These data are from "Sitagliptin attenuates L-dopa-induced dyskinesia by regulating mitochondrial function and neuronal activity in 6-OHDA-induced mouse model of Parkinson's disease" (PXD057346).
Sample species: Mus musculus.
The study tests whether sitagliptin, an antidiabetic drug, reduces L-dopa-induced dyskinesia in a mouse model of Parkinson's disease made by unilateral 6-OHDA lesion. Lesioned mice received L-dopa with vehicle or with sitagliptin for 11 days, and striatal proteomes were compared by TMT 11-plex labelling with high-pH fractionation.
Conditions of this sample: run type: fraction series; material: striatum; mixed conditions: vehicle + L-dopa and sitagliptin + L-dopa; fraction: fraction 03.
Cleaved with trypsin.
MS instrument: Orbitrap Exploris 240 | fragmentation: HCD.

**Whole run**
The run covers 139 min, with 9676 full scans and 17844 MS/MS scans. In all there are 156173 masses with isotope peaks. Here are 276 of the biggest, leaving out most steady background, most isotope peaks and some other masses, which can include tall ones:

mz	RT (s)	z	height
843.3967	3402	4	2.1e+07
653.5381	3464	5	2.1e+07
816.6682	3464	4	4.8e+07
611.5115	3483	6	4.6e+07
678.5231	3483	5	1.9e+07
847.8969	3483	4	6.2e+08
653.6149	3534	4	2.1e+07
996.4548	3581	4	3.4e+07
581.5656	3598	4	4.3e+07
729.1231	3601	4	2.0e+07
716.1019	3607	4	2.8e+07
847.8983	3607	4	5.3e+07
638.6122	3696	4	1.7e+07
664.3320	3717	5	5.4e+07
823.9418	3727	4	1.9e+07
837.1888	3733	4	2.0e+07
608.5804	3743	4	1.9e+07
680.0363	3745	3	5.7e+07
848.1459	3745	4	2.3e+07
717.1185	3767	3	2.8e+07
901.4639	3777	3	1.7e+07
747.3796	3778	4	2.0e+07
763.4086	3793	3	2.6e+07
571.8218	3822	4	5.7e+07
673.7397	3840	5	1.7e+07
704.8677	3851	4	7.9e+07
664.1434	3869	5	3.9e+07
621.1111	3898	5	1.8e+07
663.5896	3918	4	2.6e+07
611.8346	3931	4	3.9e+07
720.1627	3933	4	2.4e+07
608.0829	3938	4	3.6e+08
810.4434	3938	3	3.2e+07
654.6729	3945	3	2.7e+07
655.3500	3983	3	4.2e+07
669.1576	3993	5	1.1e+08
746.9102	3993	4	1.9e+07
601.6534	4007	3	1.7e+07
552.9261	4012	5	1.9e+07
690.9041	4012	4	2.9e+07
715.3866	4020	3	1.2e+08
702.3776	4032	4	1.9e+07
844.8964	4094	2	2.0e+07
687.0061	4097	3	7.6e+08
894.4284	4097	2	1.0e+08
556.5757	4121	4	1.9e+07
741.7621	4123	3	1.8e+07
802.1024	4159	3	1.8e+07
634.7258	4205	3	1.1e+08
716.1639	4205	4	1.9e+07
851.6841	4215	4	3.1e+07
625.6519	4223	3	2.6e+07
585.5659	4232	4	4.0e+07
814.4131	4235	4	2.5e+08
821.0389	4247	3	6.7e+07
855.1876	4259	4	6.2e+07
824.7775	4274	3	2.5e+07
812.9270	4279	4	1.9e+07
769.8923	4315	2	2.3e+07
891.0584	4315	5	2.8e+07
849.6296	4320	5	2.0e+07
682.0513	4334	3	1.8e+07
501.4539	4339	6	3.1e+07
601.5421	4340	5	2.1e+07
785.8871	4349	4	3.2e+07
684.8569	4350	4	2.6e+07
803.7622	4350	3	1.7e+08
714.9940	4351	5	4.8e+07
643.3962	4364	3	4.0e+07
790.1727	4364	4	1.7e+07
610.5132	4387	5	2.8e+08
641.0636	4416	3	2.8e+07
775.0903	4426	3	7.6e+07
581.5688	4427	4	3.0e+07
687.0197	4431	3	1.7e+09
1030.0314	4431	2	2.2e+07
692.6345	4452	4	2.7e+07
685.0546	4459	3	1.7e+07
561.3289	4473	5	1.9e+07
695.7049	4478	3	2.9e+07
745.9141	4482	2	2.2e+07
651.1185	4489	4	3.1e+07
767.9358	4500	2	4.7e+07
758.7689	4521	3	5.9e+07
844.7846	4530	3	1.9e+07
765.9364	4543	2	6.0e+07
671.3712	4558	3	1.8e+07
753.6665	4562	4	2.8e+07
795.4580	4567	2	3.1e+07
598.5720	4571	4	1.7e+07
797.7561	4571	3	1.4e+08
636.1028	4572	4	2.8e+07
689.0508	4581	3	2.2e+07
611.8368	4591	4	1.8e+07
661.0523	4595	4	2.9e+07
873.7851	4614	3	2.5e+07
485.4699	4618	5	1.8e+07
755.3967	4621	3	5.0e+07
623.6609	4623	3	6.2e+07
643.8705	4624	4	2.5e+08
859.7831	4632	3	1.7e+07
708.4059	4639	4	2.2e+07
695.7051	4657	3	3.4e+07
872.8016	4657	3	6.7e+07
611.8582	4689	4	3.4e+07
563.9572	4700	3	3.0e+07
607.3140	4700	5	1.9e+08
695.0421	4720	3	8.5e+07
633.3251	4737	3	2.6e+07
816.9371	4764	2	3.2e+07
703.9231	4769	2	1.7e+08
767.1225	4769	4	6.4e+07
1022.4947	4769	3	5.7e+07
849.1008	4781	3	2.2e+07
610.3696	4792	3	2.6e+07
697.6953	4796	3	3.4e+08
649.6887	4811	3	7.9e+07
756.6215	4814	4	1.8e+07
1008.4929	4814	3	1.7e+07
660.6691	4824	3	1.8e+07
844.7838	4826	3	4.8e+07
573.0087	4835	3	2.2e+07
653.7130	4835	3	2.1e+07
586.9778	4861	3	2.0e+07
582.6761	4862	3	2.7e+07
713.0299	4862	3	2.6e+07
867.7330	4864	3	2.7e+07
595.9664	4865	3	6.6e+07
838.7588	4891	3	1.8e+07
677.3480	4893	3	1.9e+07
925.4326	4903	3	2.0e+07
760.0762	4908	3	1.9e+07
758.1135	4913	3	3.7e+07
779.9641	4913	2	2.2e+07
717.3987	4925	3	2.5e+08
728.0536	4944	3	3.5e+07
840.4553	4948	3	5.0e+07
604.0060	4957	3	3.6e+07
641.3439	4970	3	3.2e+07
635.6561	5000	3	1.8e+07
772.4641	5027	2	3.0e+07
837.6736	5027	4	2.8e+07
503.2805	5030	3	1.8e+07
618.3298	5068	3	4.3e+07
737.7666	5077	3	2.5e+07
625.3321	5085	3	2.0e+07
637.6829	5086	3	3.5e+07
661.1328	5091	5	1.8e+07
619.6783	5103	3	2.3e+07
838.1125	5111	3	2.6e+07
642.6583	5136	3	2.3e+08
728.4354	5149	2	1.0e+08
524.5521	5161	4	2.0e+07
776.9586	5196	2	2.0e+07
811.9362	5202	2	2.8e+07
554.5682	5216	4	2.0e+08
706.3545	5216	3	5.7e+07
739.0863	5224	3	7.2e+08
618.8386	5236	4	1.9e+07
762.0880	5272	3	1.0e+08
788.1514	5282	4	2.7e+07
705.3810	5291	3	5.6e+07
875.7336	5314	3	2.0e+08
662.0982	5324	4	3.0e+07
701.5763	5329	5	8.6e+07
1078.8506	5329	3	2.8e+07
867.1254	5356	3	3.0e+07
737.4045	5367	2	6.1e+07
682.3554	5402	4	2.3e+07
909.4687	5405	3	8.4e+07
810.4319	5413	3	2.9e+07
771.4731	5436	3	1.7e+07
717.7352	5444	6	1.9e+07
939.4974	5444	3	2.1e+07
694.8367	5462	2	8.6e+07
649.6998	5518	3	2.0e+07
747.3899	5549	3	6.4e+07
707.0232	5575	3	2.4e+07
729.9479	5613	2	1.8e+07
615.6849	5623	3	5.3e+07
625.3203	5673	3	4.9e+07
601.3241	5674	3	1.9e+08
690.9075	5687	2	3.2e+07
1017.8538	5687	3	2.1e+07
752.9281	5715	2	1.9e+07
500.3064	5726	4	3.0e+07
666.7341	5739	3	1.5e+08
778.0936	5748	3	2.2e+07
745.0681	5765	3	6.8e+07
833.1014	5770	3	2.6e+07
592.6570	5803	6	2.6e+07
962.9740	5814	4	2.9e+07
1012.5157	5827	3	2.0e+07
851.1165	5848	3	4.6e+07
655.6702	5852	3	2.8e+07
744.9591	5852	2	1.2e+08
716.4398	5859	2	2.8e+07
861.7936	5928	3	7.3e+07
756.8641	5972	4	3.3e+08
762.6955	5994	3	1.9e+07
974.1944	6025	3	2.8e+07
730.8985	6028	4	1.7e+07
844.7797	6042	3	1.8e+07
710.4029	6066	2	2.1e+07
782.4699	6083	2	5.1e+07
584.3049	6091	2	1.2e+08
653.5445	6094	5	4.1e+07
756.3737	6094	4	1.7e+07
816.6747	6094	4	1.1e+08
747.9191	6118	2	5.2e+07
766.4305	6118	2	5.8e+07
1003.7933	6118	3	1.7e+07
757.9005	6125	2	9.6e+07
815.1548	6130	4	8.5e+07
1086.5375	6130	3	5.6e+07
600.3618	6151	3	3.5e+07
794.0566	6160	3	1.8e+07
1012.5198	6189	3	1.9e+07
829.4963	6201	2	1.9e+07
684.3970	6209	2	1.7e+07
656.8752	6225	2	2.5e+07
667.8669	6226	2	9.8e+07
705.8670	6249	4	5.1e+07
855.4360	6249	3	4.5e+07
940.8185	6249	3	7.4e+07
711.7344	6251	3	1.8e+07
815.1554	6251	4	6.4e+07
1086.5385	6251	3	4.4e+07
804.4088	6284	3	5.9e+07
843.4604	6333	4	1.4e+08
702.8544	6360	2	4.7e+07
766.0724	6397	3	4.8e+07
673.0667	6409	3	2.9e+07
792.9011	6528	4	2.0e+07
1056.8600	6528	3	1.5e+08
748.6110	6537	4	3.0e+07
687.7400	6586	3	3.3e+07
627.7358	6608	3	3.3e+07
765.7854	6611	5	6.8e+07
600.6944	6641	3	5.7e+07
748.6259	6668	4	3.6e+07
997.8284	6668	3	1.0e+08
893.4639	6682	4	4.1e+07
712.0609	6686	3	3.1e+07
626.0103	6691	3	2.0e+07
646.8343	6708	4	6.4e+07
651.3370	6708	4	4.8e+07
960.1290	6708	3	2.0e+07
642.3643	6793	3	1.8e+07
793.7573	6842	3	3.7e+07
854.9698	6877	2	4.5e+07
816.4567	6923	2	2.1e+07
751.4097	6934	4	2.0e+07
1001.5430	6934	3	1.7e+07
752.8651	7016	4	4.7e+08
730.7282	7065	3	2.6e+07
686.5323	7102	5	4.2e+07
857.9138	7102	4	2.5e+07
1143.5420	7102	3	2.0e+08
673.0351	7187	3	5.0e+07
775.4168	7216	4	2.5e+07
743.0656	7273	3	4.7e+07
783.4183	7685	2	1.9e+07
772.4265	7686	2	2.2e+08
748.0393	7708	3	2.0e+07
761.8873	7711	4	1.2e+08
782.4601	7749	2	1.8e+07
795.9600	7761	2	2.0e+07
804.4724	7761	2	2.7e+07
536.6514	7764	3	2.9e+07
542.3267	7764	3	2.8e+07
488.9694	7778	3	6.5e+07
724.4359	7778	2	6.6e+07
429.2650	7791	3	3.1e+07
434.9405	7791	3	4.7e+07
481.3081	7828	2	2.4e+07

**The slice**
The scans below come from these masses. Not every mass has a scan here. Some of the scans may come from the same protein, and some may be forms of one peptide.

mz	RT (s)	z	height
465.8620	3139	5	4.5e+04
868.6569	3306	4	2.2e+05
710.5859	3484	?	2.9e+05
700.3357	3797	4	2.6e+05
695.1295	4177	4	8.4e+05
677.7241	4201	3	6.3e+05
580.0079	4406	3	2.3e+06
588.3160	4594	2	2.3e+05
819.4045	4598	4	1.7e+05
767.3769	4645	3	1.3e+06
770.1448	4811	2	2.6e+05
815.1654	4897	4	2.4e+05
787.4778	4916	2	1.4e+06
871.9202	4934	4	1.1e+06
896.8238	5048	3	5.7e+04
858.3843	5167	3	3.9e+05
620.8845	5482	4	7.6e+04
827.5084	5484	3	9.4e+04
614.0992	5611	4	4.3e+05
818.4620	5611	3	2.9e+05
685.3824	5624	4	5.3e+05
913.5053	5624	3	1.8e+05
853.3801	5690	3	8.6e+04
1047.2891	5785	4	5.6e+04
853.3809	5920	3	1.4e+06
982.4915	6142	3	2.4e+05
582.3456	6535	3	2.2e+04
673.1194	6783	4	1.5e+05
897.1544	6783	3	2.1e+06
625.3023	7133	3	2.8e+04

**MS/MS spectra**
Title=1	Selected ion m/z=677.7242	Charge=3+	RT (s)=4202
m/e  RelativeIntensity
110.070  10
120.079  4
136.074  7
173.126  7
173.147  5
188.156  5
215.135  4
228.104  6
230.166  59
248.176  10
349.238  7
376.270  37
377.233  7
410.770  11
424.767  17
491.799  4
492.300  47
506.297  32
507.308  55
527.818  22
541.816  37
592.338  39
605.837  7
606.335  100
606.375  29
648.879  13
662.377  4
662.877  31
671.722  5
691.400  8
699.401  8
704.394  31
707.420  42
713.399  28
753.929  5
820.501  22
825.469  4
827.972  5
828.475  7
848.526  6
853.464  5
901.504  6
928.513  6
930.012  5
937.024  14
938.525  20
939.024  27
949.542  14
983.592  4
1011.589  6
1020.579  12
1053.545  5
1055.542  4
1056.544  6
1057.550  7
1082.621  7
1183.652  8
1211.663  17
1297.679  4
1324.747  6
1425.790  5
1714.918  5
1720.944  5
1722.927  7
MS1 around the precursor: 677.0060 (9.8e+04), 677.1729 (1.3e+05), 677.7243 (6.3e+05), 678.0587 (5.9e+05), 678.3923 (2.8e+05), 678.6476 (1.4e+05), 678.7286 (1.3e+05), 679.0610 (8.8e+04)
Matched peaks: {"Imm-F": 120.079, "Imm-Y": 136.074, "int LT": 215.135, "cleaved tag": 230.166, "a1": 349.238, "y1": 376.270, "b1": 377.233, "b3(2+)": 424.767, "b4(2+)": 506.297, "y2": 507.308, "b5(2+)": 541.816, "b6(2+)": 606.335, "y3": 606.375, "b7(2+)": 662.877, "prec-18(3+)": 671.722, "b8-18(2+)": 704.394, "y4": 707.420, "b8(2+)": 713.399, "b9-18(2+)": 753.929, "y5": 820.501, "y10(2+)": 827.972, "y10(2+) isotope": 828.475, "b3": 848.526, "y6": 949.542, "a4": 983.592, "b4": 1011.589, "y7": 1020.579, "b5": 1082.621, "y8": 1183.652, "b6": 1211.663, "y9": 1297.679, "b7": 1324.747, "b8": 1425.790}
Matches: {"(tmt)-FK(tmt)NYAELTVMK(tmt)": "firm"}

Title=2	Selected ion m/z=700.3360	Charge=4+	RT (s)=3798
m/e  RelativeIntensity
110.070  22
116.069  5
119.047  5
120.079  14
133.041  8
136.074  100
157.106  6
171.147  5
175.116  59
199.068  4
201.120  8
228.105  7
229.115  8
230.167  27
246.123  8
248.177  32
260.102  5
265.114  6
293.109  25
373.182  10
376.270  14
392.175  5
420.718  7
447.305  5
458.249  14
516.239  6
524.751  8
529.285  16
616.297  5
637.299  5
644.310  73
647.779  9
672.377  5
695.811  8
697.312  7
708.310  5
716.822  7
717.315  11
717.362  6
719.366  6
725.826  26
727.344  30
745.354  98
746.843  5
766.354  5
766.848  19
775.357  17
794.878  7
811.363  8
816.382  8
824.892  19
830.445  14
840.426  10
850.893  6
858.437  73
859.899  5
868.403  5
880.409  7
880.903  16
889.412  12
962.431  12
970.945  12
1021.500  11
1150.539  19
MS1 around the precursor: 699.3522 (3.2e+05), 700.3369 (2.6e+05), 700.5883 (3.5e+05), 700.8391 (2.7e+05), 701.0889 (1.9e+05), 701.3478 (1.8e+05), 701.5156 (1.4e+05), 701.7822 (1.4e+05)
Matched peaks: {"Imm-C(cam)": 133.041, "Imm-Y": 136.074, "y1-18": 157.106, "y1": 175.116, "int EV-28": 201.120, "int EV": 229.115, "cleaved tag": 230.167, "int VC(cam)": 260.102, "int YE-28": 265.114, "int YE": 293.109, "int VC(cam)L": 373.182, "int YEV": 392.175, "b2": 458.249, "y8-17(2+)": 516.239, "y8(2+)": 524.751, "b3": 529.285, "y10-17(2+)": 637.299, "b4": 644.310, "y11-18(2+)": 716.822, "y11-17(2+)": 717.315, "a5": 717.362, "y11(2+)": 725.826, "b5-18": 727.344, "b5": 745.354, "y12-18(2+)": 766.354, "y12-17(2+)": 766.848, "y12(2+)": 775.357, "y13-17(2+)": 816.382, "y13(2+)": 824.892, "a6": 830.445, "b6-18": 840.426, "b6": 858.437, "y14-18(2+)": 880.409, "y14-17(2+)": 880.903, "y14(2+)": 889.412, "y15-17(2+)": 962.431, "y15(2+)": 970.945, "b7": 1021.500, "b8": 1150.539}
Matches: {"(tmt)-NNADTLYEVVC(cam)LESESERERR": "firm"}

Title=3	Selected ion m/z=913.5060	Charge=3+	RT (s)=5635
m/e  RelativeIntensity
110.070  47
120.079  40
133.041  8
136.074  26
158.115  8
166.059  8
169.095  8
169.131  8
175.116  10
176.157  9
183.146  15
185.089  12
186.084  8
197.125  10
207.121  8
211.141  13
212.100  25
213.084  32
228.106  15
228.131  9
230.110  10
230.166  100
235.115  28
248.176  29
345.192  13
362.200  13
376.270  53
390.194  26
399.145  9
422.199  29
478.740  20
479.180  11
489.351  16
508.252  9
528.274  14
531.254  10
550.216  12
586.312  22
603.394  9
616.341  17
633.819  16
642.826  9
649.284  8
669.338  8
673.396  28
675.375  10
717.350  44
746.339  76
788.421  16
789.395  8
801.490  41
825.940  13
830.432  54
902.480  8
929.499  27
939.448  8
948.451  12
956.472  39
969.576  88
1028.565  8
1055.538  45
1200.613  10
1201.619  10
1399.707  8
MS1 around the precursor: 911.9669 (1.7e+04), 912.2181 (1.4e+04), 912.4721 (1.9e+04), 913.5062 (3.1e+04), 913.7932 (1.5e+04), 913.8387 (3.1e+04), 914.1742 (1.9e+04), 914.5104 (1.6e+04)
Matched peaks: {"cleaved tag": 230.166, "b1": 345.192, "y1": 376.270, "y2": 489.351, "b3": 531.254, "y3": 603.394, "b5": 746.339, "y5": 801.490, "b7-17": 939.448, "b7": 956.472, "y7": 969.576, "b8": 1055.538}
Matches: {"(tmt)-N(deam)GESQPLVQTAVTTIPAPTNLK(tmt)": "good"}

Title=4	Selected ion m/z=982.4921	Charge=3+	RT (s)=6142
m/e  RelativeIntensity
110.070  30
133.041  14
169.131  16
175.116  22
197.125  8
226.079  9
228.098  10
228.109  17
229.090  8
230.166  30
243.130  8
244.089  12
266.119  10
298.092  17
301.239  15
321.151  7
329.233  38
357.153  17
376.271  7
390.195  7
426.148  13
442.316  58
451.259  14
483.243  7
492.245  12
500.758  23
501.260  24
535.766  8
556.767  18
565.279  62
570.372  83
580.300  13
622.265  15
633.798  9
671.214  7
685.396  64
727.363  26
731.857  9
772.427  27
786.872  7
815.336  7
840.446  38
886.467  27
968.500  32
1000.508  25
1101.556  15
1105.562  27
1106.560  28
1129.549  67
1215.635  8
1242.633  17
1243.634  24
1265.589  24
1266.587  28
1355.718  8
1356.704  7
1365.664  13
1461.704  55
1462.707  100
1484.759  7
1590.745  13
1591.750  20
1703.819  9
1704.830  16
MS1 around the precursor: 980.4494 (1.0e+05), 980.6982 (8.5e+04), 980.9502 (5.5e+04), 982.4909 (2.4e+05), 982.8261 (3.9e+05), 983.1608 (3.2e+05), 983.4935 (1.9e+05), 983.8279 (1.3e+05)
Matched peaks: {"Imm-H": 110.070, "Imm-C(cam)": 133.041, "int PV-28": 169.131, "y1": 175.116, "int PV": 197.125, "int NN": 229.090, "cleaved tag": 230.166, "int EL": 243.130, "int QD": 244.089, "int HQ": 266.119, "int C(cam)H": 298.092, "a1": 301.239, "y2-17": 321.151, "b1": 329.233, "int PVC(cam)": 357.153, "int LFE": 390.195, "int C(cam)HQ": 426.148, "b2": 442.316, "y3": 451.259, "b3": 570.372, "y4": 580.300, "int PVC(cam)HQ": 622.265, "b4": 685.396, "y5": 727.363, "b5": 772.427, "y12-18(2+)": 786.872, "y6": 840.446, "b6": 886.467, "y7": 968.500, "b7": 1000.508, "a8": 1101.556, "y8": 1105.562, "y8 isotope": 1106.560, "b8": 1129.549, "b9": 1242.633, "b9 isotope": 1243.634, "y9": 1265.589, "y9 isotope": 1266.587, "b10": 1355.718, "y11": 1461.704, "b11": 1484.759, "y12": 1590.745, "y12 isotope": 1591.750, "y13": 1703.819, "y13 isotope": 1704.830}
Matches: {"(tmt)-VIQDSNNELLEPVC(cam)HQLFELYR": "firm"}

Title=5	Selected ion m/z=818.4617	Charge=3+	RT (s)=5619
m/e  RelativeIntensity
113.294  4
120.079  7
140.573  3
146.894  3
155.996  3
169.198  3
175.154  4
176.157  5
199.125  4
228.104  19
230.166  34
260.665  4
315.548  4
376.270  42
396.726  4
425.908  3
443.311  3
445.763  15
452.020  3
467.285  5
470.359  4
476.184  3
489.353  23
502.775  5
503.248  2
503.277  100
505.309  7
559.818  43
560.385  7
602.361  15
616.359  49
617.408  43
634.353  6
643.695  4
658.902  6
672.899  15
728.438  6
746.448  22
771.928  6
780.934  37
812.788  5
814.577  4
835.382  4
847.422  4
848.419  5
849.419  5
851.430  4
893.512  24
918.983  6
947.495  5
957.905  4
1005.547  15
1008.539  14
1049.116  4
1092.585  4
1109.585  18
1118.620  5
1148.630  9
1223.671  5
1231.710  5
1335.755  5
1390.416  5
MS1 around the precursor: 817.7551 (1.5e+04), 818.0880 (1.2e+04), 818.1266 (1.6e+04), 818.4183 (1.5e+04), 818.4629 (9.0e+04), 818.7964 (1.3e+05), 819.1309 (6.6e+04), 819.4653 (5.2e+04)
Matched peaks: {"Imm-F": 120.079, "cleaved tag": 230.166, "y1": 376.270, "b4(2+)": 445.763, "y2": 489.353, "b5(2+)": 503.277, "b6(2+)": 559.818, "y3": 560.385, "b7(2+)": 616.359, "y4": 617.408, "b8(2+)": 672.899, "y5-18": 728.438, "y5": 746.448, "b10-18(2+)": 771.928, "b10(2+)": 780.934, "prec-17(3+)": 812.788, "y6": 893.512, "b12(2+)": 918.983, "b13(2+)": 947.495, "b5": 1005.547, "y7": 1008.539, "y8": 1109.585, "b6": 1118.620, "b7": 1231.710, "y10": 1335.755}
Matches: {"(tmt)-TSK(tmt)DDLLLTDFEGALK(tmt)": "firm"}

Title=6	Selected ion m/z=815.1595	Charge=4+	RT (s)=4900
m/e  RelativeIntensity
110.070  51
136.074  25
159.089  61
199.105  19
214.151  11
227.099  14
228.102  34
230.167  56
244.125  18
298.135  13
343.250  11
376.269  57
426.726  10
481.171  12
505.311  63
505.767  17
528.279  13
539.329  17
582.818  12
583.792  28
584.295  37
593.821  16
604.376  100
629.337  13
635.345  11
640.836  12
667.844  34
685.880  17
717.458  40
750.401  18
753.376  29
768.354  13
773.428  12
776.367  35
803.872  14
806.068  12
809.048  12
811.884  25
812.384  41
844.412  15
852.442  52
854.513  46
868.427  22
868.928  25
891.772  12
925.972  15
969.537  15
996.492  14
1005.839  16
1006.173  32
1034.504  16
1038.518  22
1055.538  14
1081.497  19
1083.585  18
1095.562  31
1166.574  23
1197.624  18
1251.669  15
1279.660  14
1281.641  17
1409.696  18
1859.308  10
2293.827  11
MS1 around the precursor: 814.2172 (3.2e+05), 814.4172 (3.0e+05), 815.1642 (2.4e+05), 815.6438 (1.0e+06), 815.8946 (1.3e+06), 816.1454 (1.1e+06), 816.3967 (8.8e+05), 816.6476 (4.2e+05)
Matched peaks: {"Imm-H": 110.070, "Imm-W": 159.089, "int PE-28": 199.105, "int PE": 227.099, "cleaved tag": 230.167, "b3": 244.125, "int PEA": 298.135, "y1": 376.269, "int HNND": 481.171, "y2": 505.311, "y3": 604.376, "y9(2+)": 667.844, "y4": 717.458, "b14-17(2+)": 753.376, "y11(2+)": 776.367, "y12(2+)": 811.884, "y12(2+) isotope": 812.384, "y5": 854.513, "y13(2+)": 868.427, "y13(2+) isotope": 868.928, "y6": 969.537, "b10": 996.492, "y25(3+)": 1038.518, "y7": 1083.585, "b11": 1095.562, "y8": 1197.624, "b12": 1281.641, "b13": 1409.696}
Matches: {"SGVPEALRGEVWQLLAGC(cam)HNNDHLVEK(tmt)": "firm"}

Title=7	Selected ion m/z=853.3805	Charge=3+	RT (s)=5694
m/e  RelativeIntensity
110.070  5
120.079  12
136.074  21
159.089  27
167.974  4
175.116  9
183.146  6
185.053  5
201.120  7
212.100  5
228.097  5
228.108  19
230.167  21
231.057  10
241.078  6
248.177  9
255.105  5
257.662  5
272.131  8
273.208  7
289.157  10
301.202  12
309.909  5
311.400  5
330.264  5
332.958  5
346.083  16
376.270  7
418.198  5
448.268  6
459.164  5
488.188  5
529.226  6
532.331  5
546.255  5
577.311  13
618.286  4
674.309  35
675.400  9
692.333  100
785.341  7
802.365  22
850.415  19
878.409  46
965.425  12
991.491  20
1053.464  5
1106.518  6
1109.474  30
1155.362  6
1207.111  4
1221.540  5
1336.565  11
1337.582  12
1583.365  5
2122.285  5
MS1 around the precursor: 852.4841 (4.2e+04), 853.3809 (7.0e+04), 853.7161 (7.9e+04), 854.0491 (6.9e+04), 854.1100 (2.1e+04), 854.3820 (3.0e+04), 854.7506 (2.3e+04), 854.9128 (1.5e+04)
Matched peaks: {"Imm-F": 120.079, "Imm-Y": 136.074, "Imm-W": 159.089, "y1": 175.116, "cleaved tag": 230.167, "int N(deam)D": 231.057, "y2-17": 272.131, "a1": 273.208, "y2": 289.157, "b1": 301.202, "int N(deam)DD": 346.083, "y3": 418.198, "b2": 448.268, "int LN(deam)DD": 459.164, "y4-17": 529.226, "y4": 546.255, "b3": 577.311, "y6": 674.309, "b4": 692.333, "y7-17": 785.341, "y7": 802.365, "a5": 850.415, "b5": 878.409, "y8": 965.425, "b6": 991.491, "b7": 1106.518, "y10": 1109.474, "b8": 1221.540, "b9": 1336.565, "y12": 1337.582}
Matches: {"(tmt)-AFEDWLN(deam)DDLGSYQGAQENR": "firm"}

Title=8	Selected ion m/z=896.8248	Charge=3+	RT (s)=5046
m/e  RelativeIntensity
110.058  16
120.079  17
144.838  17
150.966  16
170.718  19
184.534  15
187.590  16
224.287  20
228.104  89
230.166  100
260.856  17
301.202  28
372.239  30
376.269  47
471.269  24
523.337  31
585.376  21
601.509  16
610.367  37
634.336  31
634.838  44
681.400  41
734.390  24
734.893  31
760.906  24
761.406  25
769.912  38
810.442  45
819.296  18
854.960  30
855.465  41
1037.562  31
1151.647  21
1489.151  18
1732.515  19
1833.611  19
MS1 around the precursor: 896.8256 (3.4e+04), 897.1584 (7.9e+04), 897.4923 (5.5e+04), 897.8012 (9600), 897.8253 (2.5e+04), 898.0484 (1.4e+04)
Matched peaks: {"Imm-F": 120.079, "cleaved tag": 230.166, "b1": 301.202, "b2": 372.239, "y1": 376.269, "y2": 523.337, "y3": 610.367, "b10(2+)": 634.336, "b10(2+) isotope": 634.838, "y4": 681.400, "b12(2+)": 734.390, "b12(2+) isotope": 734.893, "b13-18(2+)": 760.906, "b13-18(2+) isotope": 761.406, "b13(2+)": 769.912, "y5": 810.442, "b15(2+)": 854.960, "b15(2+) isotope": 855.465, "y8": 1037.562}
Matches: {"(tmt)-AAPLSRDPTEVTAIGAVEASFK(tmt)": "firm"}

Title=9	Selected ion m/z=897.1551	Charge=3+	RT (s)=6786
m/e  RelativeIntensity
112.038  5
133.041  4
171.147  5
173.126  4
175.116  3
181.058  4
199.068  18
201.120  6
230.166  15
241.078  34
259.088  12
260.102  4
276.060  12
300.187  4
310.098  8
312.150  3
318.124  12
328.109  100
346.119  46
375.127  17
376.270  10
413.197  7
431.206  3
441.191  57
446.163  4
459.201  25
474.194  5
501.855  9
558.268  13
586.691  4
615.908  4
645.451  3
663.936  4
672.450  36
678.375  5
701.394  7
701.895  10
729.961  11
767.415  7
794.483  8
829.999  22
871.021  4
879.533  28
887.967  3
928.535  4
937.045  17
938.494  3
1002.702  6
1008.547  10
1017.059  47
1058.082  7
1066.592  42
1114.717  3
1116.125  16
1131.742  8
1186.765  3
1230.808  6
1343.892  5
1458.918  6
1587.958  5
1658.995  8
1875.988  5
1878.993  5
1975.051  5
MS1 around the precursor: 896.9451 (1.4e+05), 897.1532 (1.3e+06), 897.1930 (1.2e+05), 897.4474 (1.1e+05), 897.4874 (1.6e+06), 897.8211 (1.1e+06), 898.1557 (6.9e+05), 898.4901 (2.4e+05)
Matched peaks: {"Imm-C(cam)": 133.041, "int SL-28": 173.126, "int SL": 201.120, "cleaved tag": 230.166, "b2-18": 241.078, "b2": 259.088, "int VC(cam)": 260.102, "int C(cam)D": 276.060, "int SLV": 300.187, "a3": 318.124, "b3-18": 328.109, "b3": 346.119, "int VC(cam)D": 375.127, "y1": 376.270, "a4": 431.206, "b4-18": 441.191, "int C(cam)DVA": 446.163, "b4": 459.201, "int VVC(cam)D": 474.194, "y4(2+)": 501.855, "b5": 558.268, "y6(2+)": 615.908, "y3": 645.451, "y7-17(2+)": 663.936, "y7(2+)": 672.450, "y8(2+)": 729.961, "y9(2+)": 794.483, "y10(2+)": 829.999, "y11-17(2+)": 871.021, "y11(2+)": 879.533, "y12-17(2+)": 928.535, "y12(2+)": 937.045, "y4": 1002.702, "y13-17(2+)": 1008.547, "y13(2+)": 1017.059, "y14-17(2+)": 1058.082, "y14(2+)": 1066.592, "y5-17": 1114.717, "y15(2+)": 1116.125, "y5": 1131.742, "y6": 1230.808, "y7": 1343.892, "y8": 1458.918, "y9": 1587.958, "y10": 1658.995}
Matches: {"(ac)-SESLVVC(cam)DVAEDLVEK(tmt)LRK(tmt)": "firm"}

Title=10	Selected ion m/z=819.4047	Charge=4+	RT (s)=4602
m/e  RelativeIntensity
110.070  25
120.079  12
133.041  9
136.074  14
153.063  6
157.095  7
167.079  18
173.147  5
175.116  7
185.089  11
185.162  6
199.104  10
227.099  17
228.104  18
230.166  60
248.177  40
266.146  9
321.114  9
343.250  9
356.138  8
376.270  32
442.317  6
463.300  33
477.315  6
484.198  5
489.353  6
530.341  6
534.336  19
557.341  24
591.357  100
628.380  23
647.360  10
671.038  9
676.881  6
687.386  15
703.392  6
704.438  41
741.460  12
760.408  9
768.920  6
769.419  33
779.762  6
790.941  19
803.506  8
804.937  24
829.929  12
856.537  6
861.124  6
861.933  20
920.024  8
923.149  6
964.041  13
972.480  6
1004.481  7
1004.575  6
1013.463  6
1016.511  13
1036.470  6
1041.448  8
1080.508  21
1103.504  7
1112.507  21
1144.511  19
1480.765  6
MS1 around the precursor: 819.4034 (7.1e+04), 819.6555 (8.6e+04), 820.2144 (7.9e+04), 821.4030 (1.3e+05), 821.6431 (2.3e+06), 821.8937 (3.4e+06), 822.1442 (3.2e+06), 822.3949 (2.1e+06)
Matched peaks: {"Imm-C(cam)": 133.041, "cleaved tag": 230.166, "b1": 343.250, "y1": 376.270, "b2": 442.317, "y2": 463.300, "y3": 534.336, "b3": 557.341, "y4": 591.357, "b4": 628.380, "b8(2+)": 687.386, "y5": 704.438, "b5": 741.460, "y6": 803.506, "b11(2+)": 861.933, "b7": 1016.511, "b14(2+)": 1036.470, "b16(2+)": 1144.511}
Matches: {"(tmt)-LVDAIC(cam)DK(tmt)M(ox)SDSM(ox)DTDPSVLGASK(tmt)": "firm"}

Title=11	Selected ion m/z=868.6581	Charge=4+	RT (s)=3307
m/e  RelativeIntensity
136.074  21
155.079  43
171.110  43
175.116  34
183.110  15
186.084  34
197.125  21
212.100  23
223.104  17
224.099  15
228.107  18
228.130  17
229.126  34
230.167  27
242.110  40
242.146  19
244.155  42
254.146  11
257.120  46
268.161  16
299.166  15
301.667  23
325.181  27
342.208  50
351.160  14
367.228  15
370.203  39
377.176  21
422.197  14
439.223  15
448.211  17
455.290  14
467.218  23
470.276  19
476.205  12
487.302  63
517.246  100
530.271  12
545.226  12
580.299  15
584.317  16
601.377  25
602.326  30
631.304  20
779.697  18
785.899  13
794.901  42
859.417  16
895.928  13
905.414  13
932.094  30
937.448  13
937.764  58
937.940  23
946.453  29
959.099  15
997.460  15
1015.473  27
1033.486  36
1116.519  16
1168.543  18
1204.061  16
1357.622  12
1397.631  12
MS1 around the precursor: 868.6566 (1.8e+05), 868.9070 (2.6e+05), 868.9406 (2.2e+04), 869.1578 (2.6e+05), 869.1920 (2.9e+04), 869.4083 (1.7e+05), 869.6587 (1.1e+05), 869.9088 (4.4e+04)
Matched peaks: {"Imm-Y": 136.074, "b2": 171.110, "y1": 175.116, "int GAG": 186.084, "int PGS-18": 224.099, "cleaved tag": 230.167, "int PGS": 242.110, "b3": 242.146, "y4(2+)": 244.155, "int GAGA": 257.120, "b4": 299.166, "y5(2+)": 301.667, "int LNP": 325.181, "a5": 342.208, "b5": 370.203, "y4-17": 470.276, "int PGSYA": 476.205, "y4": 487.302, "y10(2+)": 517.246, "b7-17": 580.299, "y5-18": 584.317, "y5": 602.326, "y25(3+)": 959.099, "y10-18": 1015.473, "y10": 1033.486}
Matches: {"LGAGALNPGSYASLEDTSDK(tmt)M(ox)DGTASDDGRVR": "tentative", "LGAGALNP(ox)GSYASLEDTSDK(tmt)MDGTASDDGRVR": "speculative"}
These differ only in where the modification sits.

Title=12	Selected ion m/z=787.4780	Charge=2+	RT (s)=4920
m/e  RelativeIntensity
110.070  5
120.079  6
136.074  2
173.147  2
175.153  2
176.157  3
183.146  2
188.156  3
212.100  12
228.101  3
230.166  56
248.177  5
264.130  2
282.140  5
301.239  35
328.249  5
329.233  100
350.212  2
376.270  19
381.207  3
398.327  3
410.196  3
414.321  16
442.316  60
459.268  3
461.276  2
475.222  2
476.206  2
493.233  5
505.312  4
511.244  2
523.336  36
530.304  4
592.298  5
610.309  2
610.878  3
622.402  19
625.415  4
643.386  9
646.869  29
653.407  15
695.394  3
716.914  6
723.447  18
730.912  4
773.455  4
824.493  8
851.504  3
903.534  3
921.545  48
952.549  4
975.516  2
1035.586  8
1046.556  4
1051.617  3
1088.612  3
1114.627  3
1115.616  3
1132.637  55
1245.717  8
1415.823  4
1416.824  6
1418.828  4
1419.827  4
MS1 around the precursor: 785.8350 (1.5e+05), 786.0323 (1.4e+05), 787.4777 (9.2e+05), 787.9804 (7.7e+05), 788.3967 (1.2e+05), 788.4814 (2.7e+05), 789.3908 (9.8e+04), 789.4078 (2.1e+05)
Matched peaks: {"Imm-F": 120.079, "int PN": 212.100, "cleaved tag": 230.166, "a1": 301.239, "b1": 329.233, "y1": 376.270, "int PNPT": 410.196, "a2": 414.321, "b2": 442.316, "y6(2+)": 461.276, "int PNPTT": 511.244, "y2": 523.336, "int PNPTTV": 610.309, "y3": 622.402, "a4": 625.415, "b4": 653.407, "y4": 723.447, "y5": 824.493, "b6": 851.504, "y6-18": 903.534, "y6": 921.545, "b7": 952.549, "y7": 1035.586, "b8": 1051.617, "y8-18": 1114.627, "y8-17": 1115.616, "y8": 1132.637, "y9": 1245.717}
Matches: {"(tmt)-VIPNPTTVFK(tmt)": "firm"}

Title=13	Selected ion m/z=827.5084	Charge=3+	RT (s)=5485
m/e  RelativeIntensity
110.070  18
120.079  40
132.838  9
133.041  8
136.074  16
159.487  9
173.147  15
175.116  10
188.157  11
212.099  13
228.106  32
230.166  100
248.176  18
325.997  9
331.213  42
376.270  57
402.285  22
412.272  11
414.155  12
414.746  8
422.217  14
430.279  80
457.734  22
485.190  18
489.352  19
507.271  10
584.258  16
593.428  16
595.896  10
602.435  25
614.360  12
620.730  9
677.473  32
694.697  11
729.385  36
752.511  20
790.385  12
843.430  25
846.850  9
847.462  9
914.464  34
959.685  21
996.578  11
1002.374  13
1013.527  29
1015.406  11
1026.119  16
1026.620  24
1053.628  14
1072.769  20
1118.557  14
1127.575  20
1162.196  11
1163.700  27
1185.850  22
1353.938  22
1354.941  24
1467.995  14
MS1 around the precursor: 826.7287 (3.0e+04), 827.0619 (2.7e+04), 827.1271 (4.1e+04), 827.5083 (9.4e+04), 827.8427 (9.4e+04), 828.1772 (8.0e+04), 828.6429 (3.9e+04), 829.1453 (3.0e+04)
Matched peaks: {"int NP": 212.099, "cleaved tag": 230.166, "b1": 331.213, "y1": 376.270, "a2": 402.285, "b2-18": 412.272, "int PSDN": 414.155, "b2": 430.279, "int PSDNA": 485.190, "y2": 489.352, "int PSDNAV": 584.258, "y6(2+)": 593.428, "y3": 602.435, "b4": 614.360, "y8(2+)": 677.473, "b5": 729.385, "int PAILK(tmt)": 752.511, "b6": 843.430, "b7": 914.464, "y4": 959.685, "b15(2+)": 996.578, "b8": 1013.527, "y15(2+)": 1026.119, "y15(2+) isotope": 1026.620, "y5": 1072.769, "b9": 1127.575, "y6": 1185.850, "y8": 1353.938, "y8 isotope": 1354.941}
Matches: {"(tmt)-TVPSDNAVNPAILK(tmt)LLK(tmt)": "firm"}

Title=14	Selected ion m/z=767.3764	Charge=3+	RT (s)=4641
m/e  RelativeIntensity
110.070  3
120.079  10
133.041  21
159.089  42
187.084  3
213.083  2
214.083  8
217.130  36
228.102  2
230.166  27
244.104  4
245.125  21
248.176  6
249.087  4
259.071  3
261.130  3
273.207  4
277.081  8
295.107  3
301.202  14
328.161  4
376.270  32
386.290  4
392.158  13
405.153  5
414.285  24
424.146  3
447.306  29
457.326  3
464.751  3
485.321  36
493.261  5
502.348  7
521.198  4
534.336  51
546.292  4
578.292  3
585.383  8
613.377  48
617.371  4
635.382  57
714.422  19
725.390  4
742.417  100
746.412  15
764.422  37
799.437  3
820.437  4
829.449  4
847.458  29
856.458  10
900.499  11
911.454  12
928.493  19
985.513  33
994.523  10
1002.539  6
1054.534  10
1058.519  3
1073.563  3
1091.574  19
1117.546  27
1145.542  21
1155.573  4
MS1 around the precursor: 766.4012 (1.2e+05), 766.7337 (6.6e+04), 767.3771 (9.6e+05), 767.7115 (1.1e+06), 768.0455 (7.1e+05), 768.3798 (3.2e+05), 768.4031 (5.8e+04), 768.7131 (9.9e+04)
Matched peaks: {"Imm-F": 120.079, "Imm-C(cam)": 133.041, "Imm-W": 159.089, "int PF-28": 217.130, "cleaved tag": 230.166, "int WG": 244.104, "int PF": 245.125, "int M(ox)E-28": 249.087, "int M(ox)E-18": 259.071, "a1": 273.207, "int M(ox)E": 277.081, "int FM(ox)": 295.107, "b1": 301.202, "y1": 376.270, "a2": 386.290, "int PFM(ox)": 392.158, "int C(cam)PF": 405.153, "b2": 414.285, "int FM(ox)E": 424.146, "y2": 447.306, "a3": 457.326, "b3": 485.321, "int PFM(ox)E": 521.198, "y3": 534.336, "y8-64(2+)": 546.292, "y8(2+)": 578.292, "a4": 585.383, "b4": 613.377, "y4-18": 617.371, "y4": 635.382, "a5": 714.422, "b5-17": 725.390, "b5": 742.417, "y5-18": 746.412, "y5": 764.422, "y6-64": 847.458, "a6": 900.499, "y6": 911.454, "b6": 928.493, "b7": 985.513, "y7-64": 994.523, "y7": 1058.519, "y8-64": 1091.574, "a8": 1117.546, "b8": 1145.542, "y8": 1155.573}
Matches: {"(tmt)-ALAQEWGC(cam)PFM(ox)ETSAK(tmt)": "firm"}

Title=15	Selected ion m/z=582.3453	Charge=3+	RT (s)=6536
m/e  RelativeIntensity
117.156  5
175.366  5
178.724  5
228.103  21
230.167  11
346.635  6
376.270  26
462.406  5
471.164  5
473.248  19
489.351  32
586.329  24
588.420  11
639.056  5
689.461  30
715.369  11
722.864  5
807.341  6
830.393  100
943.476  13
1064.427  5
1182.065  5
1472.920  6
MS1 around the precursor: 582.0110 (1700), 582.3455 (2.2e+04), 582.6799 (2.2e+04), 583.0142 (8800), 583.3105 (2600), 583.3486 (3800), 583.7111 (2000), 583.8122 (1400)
Matched peaks: {"cleaved tag": 230.167, "y1": 376.270, "b3": 473.248, "y2": 489.351, "b4": 586.329, "y3": 588.420, "y4": 689.461, "b5": 715.369, "b6": 830.393, "b7": 943.476}
Matches: {"(tmt)-DGAIEDIITVLK(tmt)": "firm"}

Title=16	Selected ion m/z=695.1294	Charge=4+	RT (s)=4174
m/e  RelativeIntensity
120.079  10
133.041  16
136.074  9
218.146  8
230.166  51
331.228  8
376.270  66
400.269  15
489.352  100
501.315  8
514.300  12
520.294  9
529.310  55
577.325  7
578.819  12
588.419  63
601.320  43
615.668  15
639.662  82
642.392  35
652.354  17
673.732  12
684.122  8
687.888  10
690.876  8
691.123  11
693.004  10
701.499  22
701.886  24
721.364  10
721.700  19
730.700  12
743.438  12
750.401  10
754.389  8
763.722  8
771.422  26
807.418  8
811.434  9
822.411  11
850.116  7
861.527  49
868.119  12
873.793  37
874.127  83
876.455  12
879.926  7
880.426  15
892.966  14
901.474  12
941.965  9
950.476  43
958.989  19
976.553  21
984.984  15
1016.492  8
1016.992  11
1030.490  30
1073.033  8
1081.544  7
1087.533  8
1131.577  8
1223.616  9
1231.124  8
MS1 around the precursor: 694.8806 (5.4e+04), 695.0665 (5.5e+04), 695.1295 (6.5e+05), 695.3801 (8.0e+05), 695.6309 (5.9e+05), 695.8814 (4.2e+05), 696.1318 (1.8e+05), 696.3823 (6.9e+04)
Matched peaks: {"Imm-F": 120.079, "Imm-C(cam)": 133.041, "cleaved tag": 230.166, "y1": 376.270, "b2": 400.269, "y2": 489.352, "a3": 501.315, "b7(2+)": 514.300, "b11(3+)": 520.294, "b3": 529.310, "b8(2+)": 578.819, "y3": 588.419, "b13(3+)": 601.320, "b14(3+)": 639.662, "b4": 642.392, "b9(2+)": 652.354, "prec-17(4+)": 690.876, "prec-17(4+) isotope": 691.123, "b15(3+)": 693.004, "y4": 701.499, "b10(2+)": 701.886, "b16(3+)": 730.700, "b5": 743.438, "y16(3+)": 750.401, "b17(3+)": 763.722, "b11-17(2+)": 771.422, "y11(2+)": 811.434, "y5": 861.527, "b13-17(2+)": 892.966, "b13(2+)": 901.474, "b14-17(2+)": 950.476, "b14(2+)": 958.989, "y6": 976.553, "b15-17(2+)": 1030.490}
Matches: {"(tmt)-GLELTQREFVRQDDC(cam)LVLK(tmt)": "firm"}

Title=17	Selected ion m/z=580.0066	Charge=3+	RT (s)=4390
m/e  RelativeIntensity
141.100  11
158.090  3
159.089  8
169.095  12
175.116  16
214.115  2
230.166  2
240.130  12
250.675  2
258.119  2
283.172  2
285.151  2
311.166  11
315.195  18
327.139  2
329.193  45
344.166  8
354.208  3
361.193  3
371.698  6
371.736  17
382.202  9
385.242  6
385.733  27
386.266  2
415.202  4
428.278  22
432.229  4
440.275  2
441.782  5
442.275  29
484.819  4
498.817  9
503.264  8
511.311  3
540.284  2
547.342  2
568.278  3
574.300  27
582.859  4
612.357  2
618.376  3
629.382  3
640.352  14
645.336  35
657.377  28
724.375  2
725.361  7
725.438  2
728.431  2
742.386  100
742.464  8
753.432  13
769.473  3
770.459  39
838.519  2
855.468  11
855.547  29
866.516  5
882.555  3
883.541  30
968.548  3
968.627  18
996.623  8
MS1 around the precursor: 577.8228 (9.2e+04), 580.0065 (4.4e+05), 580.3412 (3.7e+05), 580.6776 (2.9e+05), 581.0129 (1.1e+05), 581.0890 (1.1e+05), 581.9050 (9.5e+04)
Matched peaks: {"int PA-28": 141.100, "y1-17": 158.090, "Imm-W": 159.089, "int PA": 169.095, "y1": 175.116, "int AAA": 214.115, "cleaved tag": 230.166, "int PAA": 240.130, "int AW": 258.119, "int AAAA": 285.151, "int PAAA": 311.166, "b4(2+)": 329.193, "y2-17": 344.166, "y2": 361.193, "y7(2+)": 371.698, "int PAAAA": 382.202, "b5(2+)": 385.733, "b1": 386.266, "y3-17": 415.202, "y3": 432.229, "b2-17": 440.275, "b6(2+)": 442.275, "b7(2+)": 498.817, "y4": 503.264, "b3-17": 511.311, "b8(2+)": 547.342, "int PAAAAW": 568.278, "y5": 574.300, "b9(2+)": 582.859, "b10(2+)": 618.376, "a4": 629.382, "b4-17": 640.352, "y6": 645.336, "b4": 657.377, "y7-17": 725.361, "y7": 742.386, "a5": 742.464, "b5-17": 753.432, "b5": 770.459, "y8": 855.468, "a6": 855.547, "b6-17": 866.516, "b6": 883.541, "y9": 968.548, "a7": 968.627, "b7": 996.623}
Matches: {"(tmt)-RAAELLLPAAAAWR": "firm"}

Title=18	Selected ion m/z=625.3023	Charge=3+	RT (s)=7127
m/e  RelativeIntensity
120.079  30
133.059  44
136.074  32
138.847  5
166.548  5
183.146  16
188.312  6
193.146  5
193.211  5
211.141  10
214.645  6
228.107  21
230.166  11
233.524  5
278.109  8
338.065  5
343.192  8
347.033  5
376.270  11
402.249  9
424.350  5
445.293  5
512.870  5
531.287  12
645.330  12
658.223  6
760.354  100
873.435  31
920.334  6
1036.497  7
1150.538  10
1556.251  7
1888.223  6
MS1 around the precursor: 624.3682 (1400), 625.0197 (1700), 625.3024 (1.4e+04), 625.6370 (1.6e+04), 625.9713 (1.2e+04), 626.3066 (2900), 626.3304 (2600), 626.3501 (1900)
Matched peaks: {"Imm-F": 120.079, "y1": 133.059, "Imm-Y": 136.074, "int PL-28": 183.146, "int PL": 211.141, "cleaved tag": 230.166, "int YN": 278.109, "y3": 343.192, "b2": 402.249, "b3": 531.287, "b4": 645.330, "b5": 760.354, "b6": 873.435, "b7": 1036.497, "b8": 1150.538}
Matches: {"(tmt)-ATENDIYNFFSPLN": "firm"}

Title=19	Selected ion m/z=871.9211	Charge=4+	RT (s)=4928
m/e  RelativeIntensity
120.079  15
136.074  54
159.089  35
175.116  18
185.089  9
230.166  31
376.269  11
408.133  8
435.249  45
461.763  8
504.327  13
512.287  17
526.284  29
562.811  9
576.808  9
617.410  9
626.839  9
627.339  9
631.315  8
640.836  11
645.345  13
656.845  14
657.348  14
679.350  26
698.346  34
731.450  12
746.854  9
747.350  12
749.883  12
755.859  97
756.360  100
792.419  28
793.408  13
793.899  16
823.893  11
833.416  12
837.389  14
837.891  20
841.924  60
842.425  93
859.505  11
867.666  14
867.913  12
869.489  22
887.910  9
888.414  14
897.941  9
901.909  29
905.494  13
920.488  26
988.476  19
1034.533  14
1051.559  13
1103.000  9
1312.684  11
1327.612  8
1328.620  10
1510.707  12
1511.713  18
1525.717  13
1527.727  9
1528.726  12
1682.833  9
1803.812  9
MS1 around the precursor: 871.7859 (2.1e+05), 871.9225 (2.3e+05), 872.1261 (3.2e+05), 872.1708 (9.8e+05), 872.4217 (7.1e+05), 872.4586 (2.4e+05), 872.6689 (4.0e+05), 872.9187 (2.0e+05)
Matched peaks: {"Imm-F": 120.079, "Imm-Y": 136.074, "Imm-W": 159.089, "y1": 175.116, "int PS": 185.089, "cleaved tag": 230.166, "int DYE": 408.133, "y5(2+)": 435.249, "b5(2+)": 461.763, "b6(2+)": 526.284, "b7(2+)": 576.808, "b8(2+)": 640.836, "b3-17": 645.345, "y9(2+)": 656.845, "y9(2+) isotope": 657.348, "b9(2+)": 698.346, "b10-18(2+)": 746.854, "b10-17(2+)": 747.350, "y10(2+)": 749.883, "b10(2+)": 755.859, "b10(2+) isotope": 756.360, "y12-17(2+)": 833.416, "b11(2+)": 837.389, "b11(2+) isotope": 837.891, "y12(2+)": 841.924, "y12(2+) isotope": 842.425, "prec-17(4+)": 867.666, "prec-17(4+) isotope": 867.913, "y5": 869.489, "b12(2+)": 901.909, "b5-17": 905.494, "b6-17": 1034.533, "b6": 1051.559, "y16(2+)": 1103.000, "y9": 1312.684, "b10": 1510.707, "b10 isotope": 1511.713, "y12": 1682.833}
Matches: {"(tmt)-FREFLETQDDYEPSWSLQDK(tmt)YSSR": "firm"}
Likely also present: (tmt)-YAGSALQYEDVGTAVQNLQK(tmt) (3+, m/z 871.79): y1 376.269, y2 504.327, y3 617.410, b5 679.350, y4 731.450, y5 859.505, b7 920.488, b10 1327.612

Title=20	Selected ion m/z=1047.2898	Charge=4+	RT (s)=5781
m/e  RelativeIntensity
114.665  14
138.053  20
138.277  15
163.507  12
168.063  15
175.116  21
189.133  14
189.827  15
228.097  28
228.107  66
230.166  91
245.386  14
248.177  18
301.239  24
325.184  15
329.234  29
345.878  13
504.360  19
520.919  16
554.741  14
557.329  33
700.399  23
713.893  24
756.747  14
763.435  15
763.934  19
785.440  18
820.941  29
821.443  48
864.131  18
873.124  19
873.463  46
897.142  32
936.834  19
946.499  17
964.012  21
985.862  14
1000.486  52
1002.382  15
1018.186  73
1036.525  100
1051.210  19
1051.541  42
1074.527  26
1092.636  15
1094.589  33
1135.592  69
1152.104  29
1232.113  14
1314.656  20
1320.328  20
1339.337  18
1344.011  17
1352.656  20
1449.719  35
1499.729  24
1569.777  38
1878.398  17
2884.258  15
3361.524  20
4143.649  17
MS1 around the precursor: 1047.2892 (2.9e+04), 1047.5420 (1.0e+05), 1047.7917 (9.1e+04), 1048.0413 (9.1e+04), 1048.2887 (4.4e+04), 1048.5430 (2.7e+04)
Matched peaks: {"y1": 175.116, "cleaved tag": 230.166, "a1": 301.239, "b1": 329.234, "b7(2+)": 557.329, "b12(2+)": 713.893, "b13(2+)": 763.435, "b13(2+) isotope": 763.934, "b14(2+)": 820.941, "b14(2+) isotope": 821.443, "b20(3+)": 873.124, "b20(3+) isotope": 873.463, "y15(2+)": 964.012, "b17(2+)": 1000.486, "y9": 1036.525, "y10": 1135.592, "y26-18(2+)": 1499.729, "y14": 1569.777}
Matches: {"(tmt)-VGGPSK(tmt)EGGAGAVDEDDFIK(tmt)AFTDVPSVQIYSSR": "good"}

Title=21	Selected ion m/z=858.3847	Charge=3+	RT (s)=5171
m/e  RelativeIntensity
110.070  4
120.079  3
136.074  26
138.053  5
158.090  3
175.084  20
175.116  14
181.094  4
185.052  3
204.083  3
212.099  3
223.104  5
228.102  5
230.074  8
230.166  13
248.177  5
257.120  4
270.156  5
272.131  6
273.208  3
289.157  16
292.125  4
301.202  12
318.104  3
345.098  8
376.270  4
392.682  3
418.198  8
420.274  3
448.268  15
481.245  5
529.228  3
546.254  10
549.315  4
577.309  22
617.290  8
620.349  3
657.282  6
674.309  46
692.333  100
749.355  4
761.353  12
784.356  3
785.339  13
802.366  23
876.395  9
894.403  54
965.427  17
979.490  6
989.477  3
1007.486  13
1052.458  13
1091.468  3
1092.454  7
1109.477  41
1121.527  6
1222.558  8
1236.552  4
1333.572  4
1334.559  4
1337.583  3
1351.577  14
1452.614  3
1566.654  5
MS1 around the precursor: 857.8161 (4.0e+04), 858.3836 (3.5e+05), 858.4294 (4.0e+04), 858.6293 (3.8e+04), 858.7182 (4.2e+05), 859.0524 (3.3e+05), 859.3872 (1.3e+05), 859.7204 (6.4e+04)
Against scan 7, the neutral mass is about 15.01 Da heavier. Shared peaks include that scan's y2, y3, y4, y6, y7, y8, y10 and y12. Moved by the same mass: that scan's b7 to 1121.527, b8 to 1236.552, b9 to 1351.577.
Matched peaks: {"Imm-F": 120.079, "Imm-Y": 136.074, "y1-17": 158.090, "y1": 175.116, "int ND": 230.074, "cleaved tag": 230.166, "int QGA": 257.120, "y2-17": 272.131, "a1": 273.208, "y2": 289.157, "int YQ": 292.125, "b1": 301.202, "int DW(ox)": 318.104, "int NDD": 345.098, "y7-18(2+)": 392.682, "y3": 418.198, "a2": 420.274, "b2": 448.268, "y4-17": 529.228, "y4": 546.254, "a3": 549.315, "b3": 577.309, "y5": 617.290, "y6-17": 657.282, "y6": 674.309, "b4": 692.333, "y7-18": 784.356, "y7-17": 785.339, "y7": 802.366, "b5-18": 876.395, "b5": 894.403, "y8": 965.427, "a6": 979.490, "b6-18": 989.477, "b6": 1007.486, "y9": 1052.458, "y10-18": 1091.468, "y10-17": 1092.454, "y10": 1109.477, "b7": 1121.527, "y11": 1222.558, "b8": 1236.552, "b9-18": 1333.572, "b9-17": 1334.559, "y12": 1337.583, "b9": 1351.577, "y13": 1452.614, "y14": 1566.654}
Matches: {"(tmt)-AFEDW(ox)LNDDLGSYQGAQENR": "good"}

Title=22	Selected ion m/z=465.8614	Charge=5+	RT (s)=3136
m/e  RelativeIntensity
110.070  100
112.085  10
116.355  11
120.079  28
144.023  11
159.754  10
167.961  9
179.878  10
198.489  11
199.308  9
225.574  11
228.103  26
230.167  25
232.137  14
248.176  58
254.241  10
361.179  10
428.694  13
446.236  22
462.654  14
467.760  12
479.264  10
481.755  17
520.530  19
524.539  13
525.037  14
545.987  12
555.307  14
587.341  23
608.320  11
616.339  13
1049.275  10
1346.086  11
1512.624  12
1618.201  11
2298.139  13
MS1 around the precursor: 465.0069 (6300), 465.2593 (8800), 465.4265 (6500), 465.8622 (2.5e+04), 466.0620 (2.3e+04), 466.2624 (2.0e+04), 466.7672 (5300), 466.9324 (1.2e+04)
Matched peaks: nothing assigned
Matches: unidentified

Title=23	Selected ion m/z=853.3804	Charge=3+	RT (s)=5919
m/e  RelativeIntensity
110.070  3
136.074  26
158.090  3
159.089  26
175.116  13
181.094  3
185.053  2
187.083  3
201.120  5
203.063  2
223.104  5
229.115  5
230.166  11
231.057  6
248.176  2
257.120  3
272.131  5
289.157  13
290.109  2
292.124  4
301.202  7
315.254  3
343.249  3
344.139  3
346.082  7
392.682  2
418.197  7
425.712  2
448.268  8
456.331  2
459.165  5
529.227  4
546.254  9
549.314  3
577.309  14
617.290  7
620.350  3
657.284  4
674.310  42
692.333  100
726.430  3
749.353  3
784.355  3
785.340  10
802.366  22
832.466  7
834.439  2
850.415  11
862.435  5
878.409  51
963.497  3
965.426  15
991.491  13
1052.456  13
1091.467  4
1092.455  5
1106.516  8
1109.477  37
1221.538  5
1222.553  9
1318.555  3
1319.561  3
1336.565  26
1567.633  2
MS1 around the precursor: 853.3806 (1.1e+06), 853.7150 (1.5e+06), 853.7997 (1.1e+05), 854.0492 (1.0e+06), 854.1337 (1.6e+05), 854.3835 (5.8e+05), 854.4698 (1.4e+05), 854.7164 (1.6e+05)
The same precursor as scan 7, but 4 min later. Recurring here: that scan's y1, y2, y3, y4, y6, y7, y8 and y10.
Matched peaks: {"Imm-Y": 136.074, "y1-17": 158.090, "Imm-W": 159.089, "y1": 175.116, "int LN(deam)-28": 201.120, "int N(deam)D-28": 203.063, "int LN(deam)": 229.115, "cleaved tag": 230.166, "int N(deam)D": 231.057, "int QGA": 257.120, "y2-17": 272.131, "y2": 289.157, "int YQ": 292.124, "b1": 301.202, "int LN(deam)D": 344.139, "int N(deam)DD": 346.082, "y7-18(2+)": 392.682, "y3": 418.197, "b2": 448.268, "int LN(deam)DD": 459.165, "y4-17": 529.227, "y4": 546.254, "a3": 549.314, "b3": 577.309, "y5": 617.290, "y6-17": 657.284, "y6": 674.310, "b4": 692.333, "y7-18": 784.355, "y7-17": 785.340, "y7": 802.366, "a5": 850.415, "b5": 878.409, "a6": 963.497, "y8": 965.426, "b6": 991.491, "y9": 1052.456, "y10-18": 1091.467, "y10-17": 1092.455, "b7": 1106.516, "y10": 1109.477, "b8": 1221.538, "y11": 1222.553, "b9-18": 1318.555, "b9-18 isotope": 1319.561, "b9": 1336.565, "y14": 1567.633}
Matches: {"(tmt)-AFEDWLN(deam)DDLGSYQGAQENR": "firm"}

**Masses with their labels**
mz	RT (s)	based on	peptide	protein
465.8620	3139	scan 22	unknown	-
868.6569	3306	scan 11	LGAGALNPGSYASLEDTSDK(tmt)M(ox)DGTASDDGRVR (site uncertain)	Clasp2
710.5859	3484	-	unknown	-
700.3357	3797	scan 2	(tmt)-NNADTLYEVVC(cam)LESESERERR	Rabgap1
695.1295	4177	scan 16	(tmt)-GLELTQREFVRQDDC(cam)LVLK(tmt)	Fmnl1
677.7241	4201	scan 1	(tmt)-FK(tmt)NYAELTVMK(tmt)	Clasp2
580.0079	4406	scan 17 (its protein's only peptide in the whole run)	(tmt)-RAAELLLPAAAAWR	QNG1 (rests on one peptide)
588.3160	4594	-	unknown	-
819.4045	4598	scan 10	(tmt)-LVDAIC(cam)DK(tmt)M(ox)SDSM(ox)DTDPSVLGASK(tmt)	Rab3b
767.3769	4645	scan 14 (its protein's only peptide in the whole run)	(tmt)-ALAQEWGC(cam)PFM(ox)ETSAK(tmt)	Rap2c (rests on one peptide)
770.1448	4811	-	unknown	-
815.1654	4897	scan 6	SGVPEALRGEVWQLLAGC(cam)HNNDHLVEK(tmt)	Rabgap1
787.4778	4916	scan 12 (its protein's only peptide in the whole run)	(tmt)-VIPNPTTVFK(tmt)	Tab3 (rests on one peptide)
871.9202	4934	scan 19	(tmt)-FREFLETQDDYEPSWSLQDK(tmt)YSSR	Arfgap1
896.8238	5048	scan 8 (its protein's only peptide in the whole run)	(tmt)-AAPLSRDPTEVTAIGAVEASFK(tmt)	Pklr (rests on one peptide)
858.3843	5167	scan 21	(tmt)-AFEDW(ox)LNDDLGSYQGAQENR	Arfgap1
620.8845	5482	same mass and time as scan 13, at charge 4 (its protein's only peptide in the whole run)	(tmt)-TVPSDNAVNPAILK(tmt)LLK(tmt)	Gabbr2 (rests on one peptide)
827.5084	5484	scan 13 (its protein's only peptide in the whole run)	(tmt)-TVPSDNAVNPAILK(tmt)LLK(tmt)	Gabbr2 (rests on one peptide)
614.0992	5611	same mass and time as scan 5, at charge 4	(tmt)-TSK(tmt)DDLLLTDFEGALK(tmt)	Rabgap1
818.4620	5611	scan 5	(tmt)-TSK(tmt)DDLLLTDFEGALK(tmt)	Rabgap1
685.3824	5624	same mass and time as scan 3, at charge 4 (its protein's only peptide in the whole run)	(tmt)-N(deam)GESQPLVQTAVTTIPAPTNLK(tmt)	Fn1 (rests on one peptide)
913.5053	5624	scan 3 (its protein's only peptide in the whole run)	(tmt)-N(deam)GESQPLVQTAVTTIPAPTNLK(tmt)	Fn1 (rests on one peptide)
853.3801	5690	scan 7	(tmt)-AFEDWLN(deam)DDLGSYQGAQENR	Arfgap1
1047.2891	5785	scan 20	(tmt)-VGGPSK(tmt)EGGAGAVDEDDFIK(tmt)AFTDVPSVQIYSSR	Clasp2
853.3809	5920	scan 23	(tmt)-AFEDWLN(deam)DDLGSYQGAQENR	Arfgap1
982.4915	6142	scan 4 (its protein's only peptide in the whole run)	(tmt)-VIQDSNNELLEPVC(cam)HQLFELYR	Hycc2 (rests on one peptide)
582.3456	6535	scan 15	(tmt)-DGAIEDIITVLK(tmt)	a variant or close relative of Fmnl1
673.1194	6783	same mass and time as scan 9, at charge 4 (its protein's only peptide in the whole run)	(ac)-SESLVVC(cam)DVAEDLVEK(tmt)LRK(tmt)	Gmfb (rests on one peptide)
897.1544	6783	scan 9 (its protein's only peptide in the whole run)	(ac)-SESLVVC(cam)DVAEDLVEK(tmt)LRK(tmt)	Gmfb (rests on one peptide)
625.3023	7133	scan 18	(tmt)-ATENDIYNFFSPLN	Hnrnph2 (or a close relative)

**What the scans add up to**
- Scans 1, 11 and 20: 3 peptides of CLIP-associating protein 2 (Clasp2, Q8BRT1). These scans cover residues 59-92, 401-432 and 1129-1139 of its 1286 residues.
- Scans 2, 5 and 6: 3 peptides of Rab GTPase-activating protein 1 (Rabgap1, A2AWA9). These scans cover residues 461-481, 560-586 and 761-776 of its 1064 residues.
- Scans 7, 19, 21 and 23: 2 peptides of ADP-ribosylation factor GTPase-activating protein 1 (Arfgap1, Q9EPJ9). These scans cover residues 83-106 and 163-182 of its 414 residues.
- Scans 15 and 16: 2 peptides of Formin-like protein 1 (Fmnl1, Q9JL26) or of its close relatives.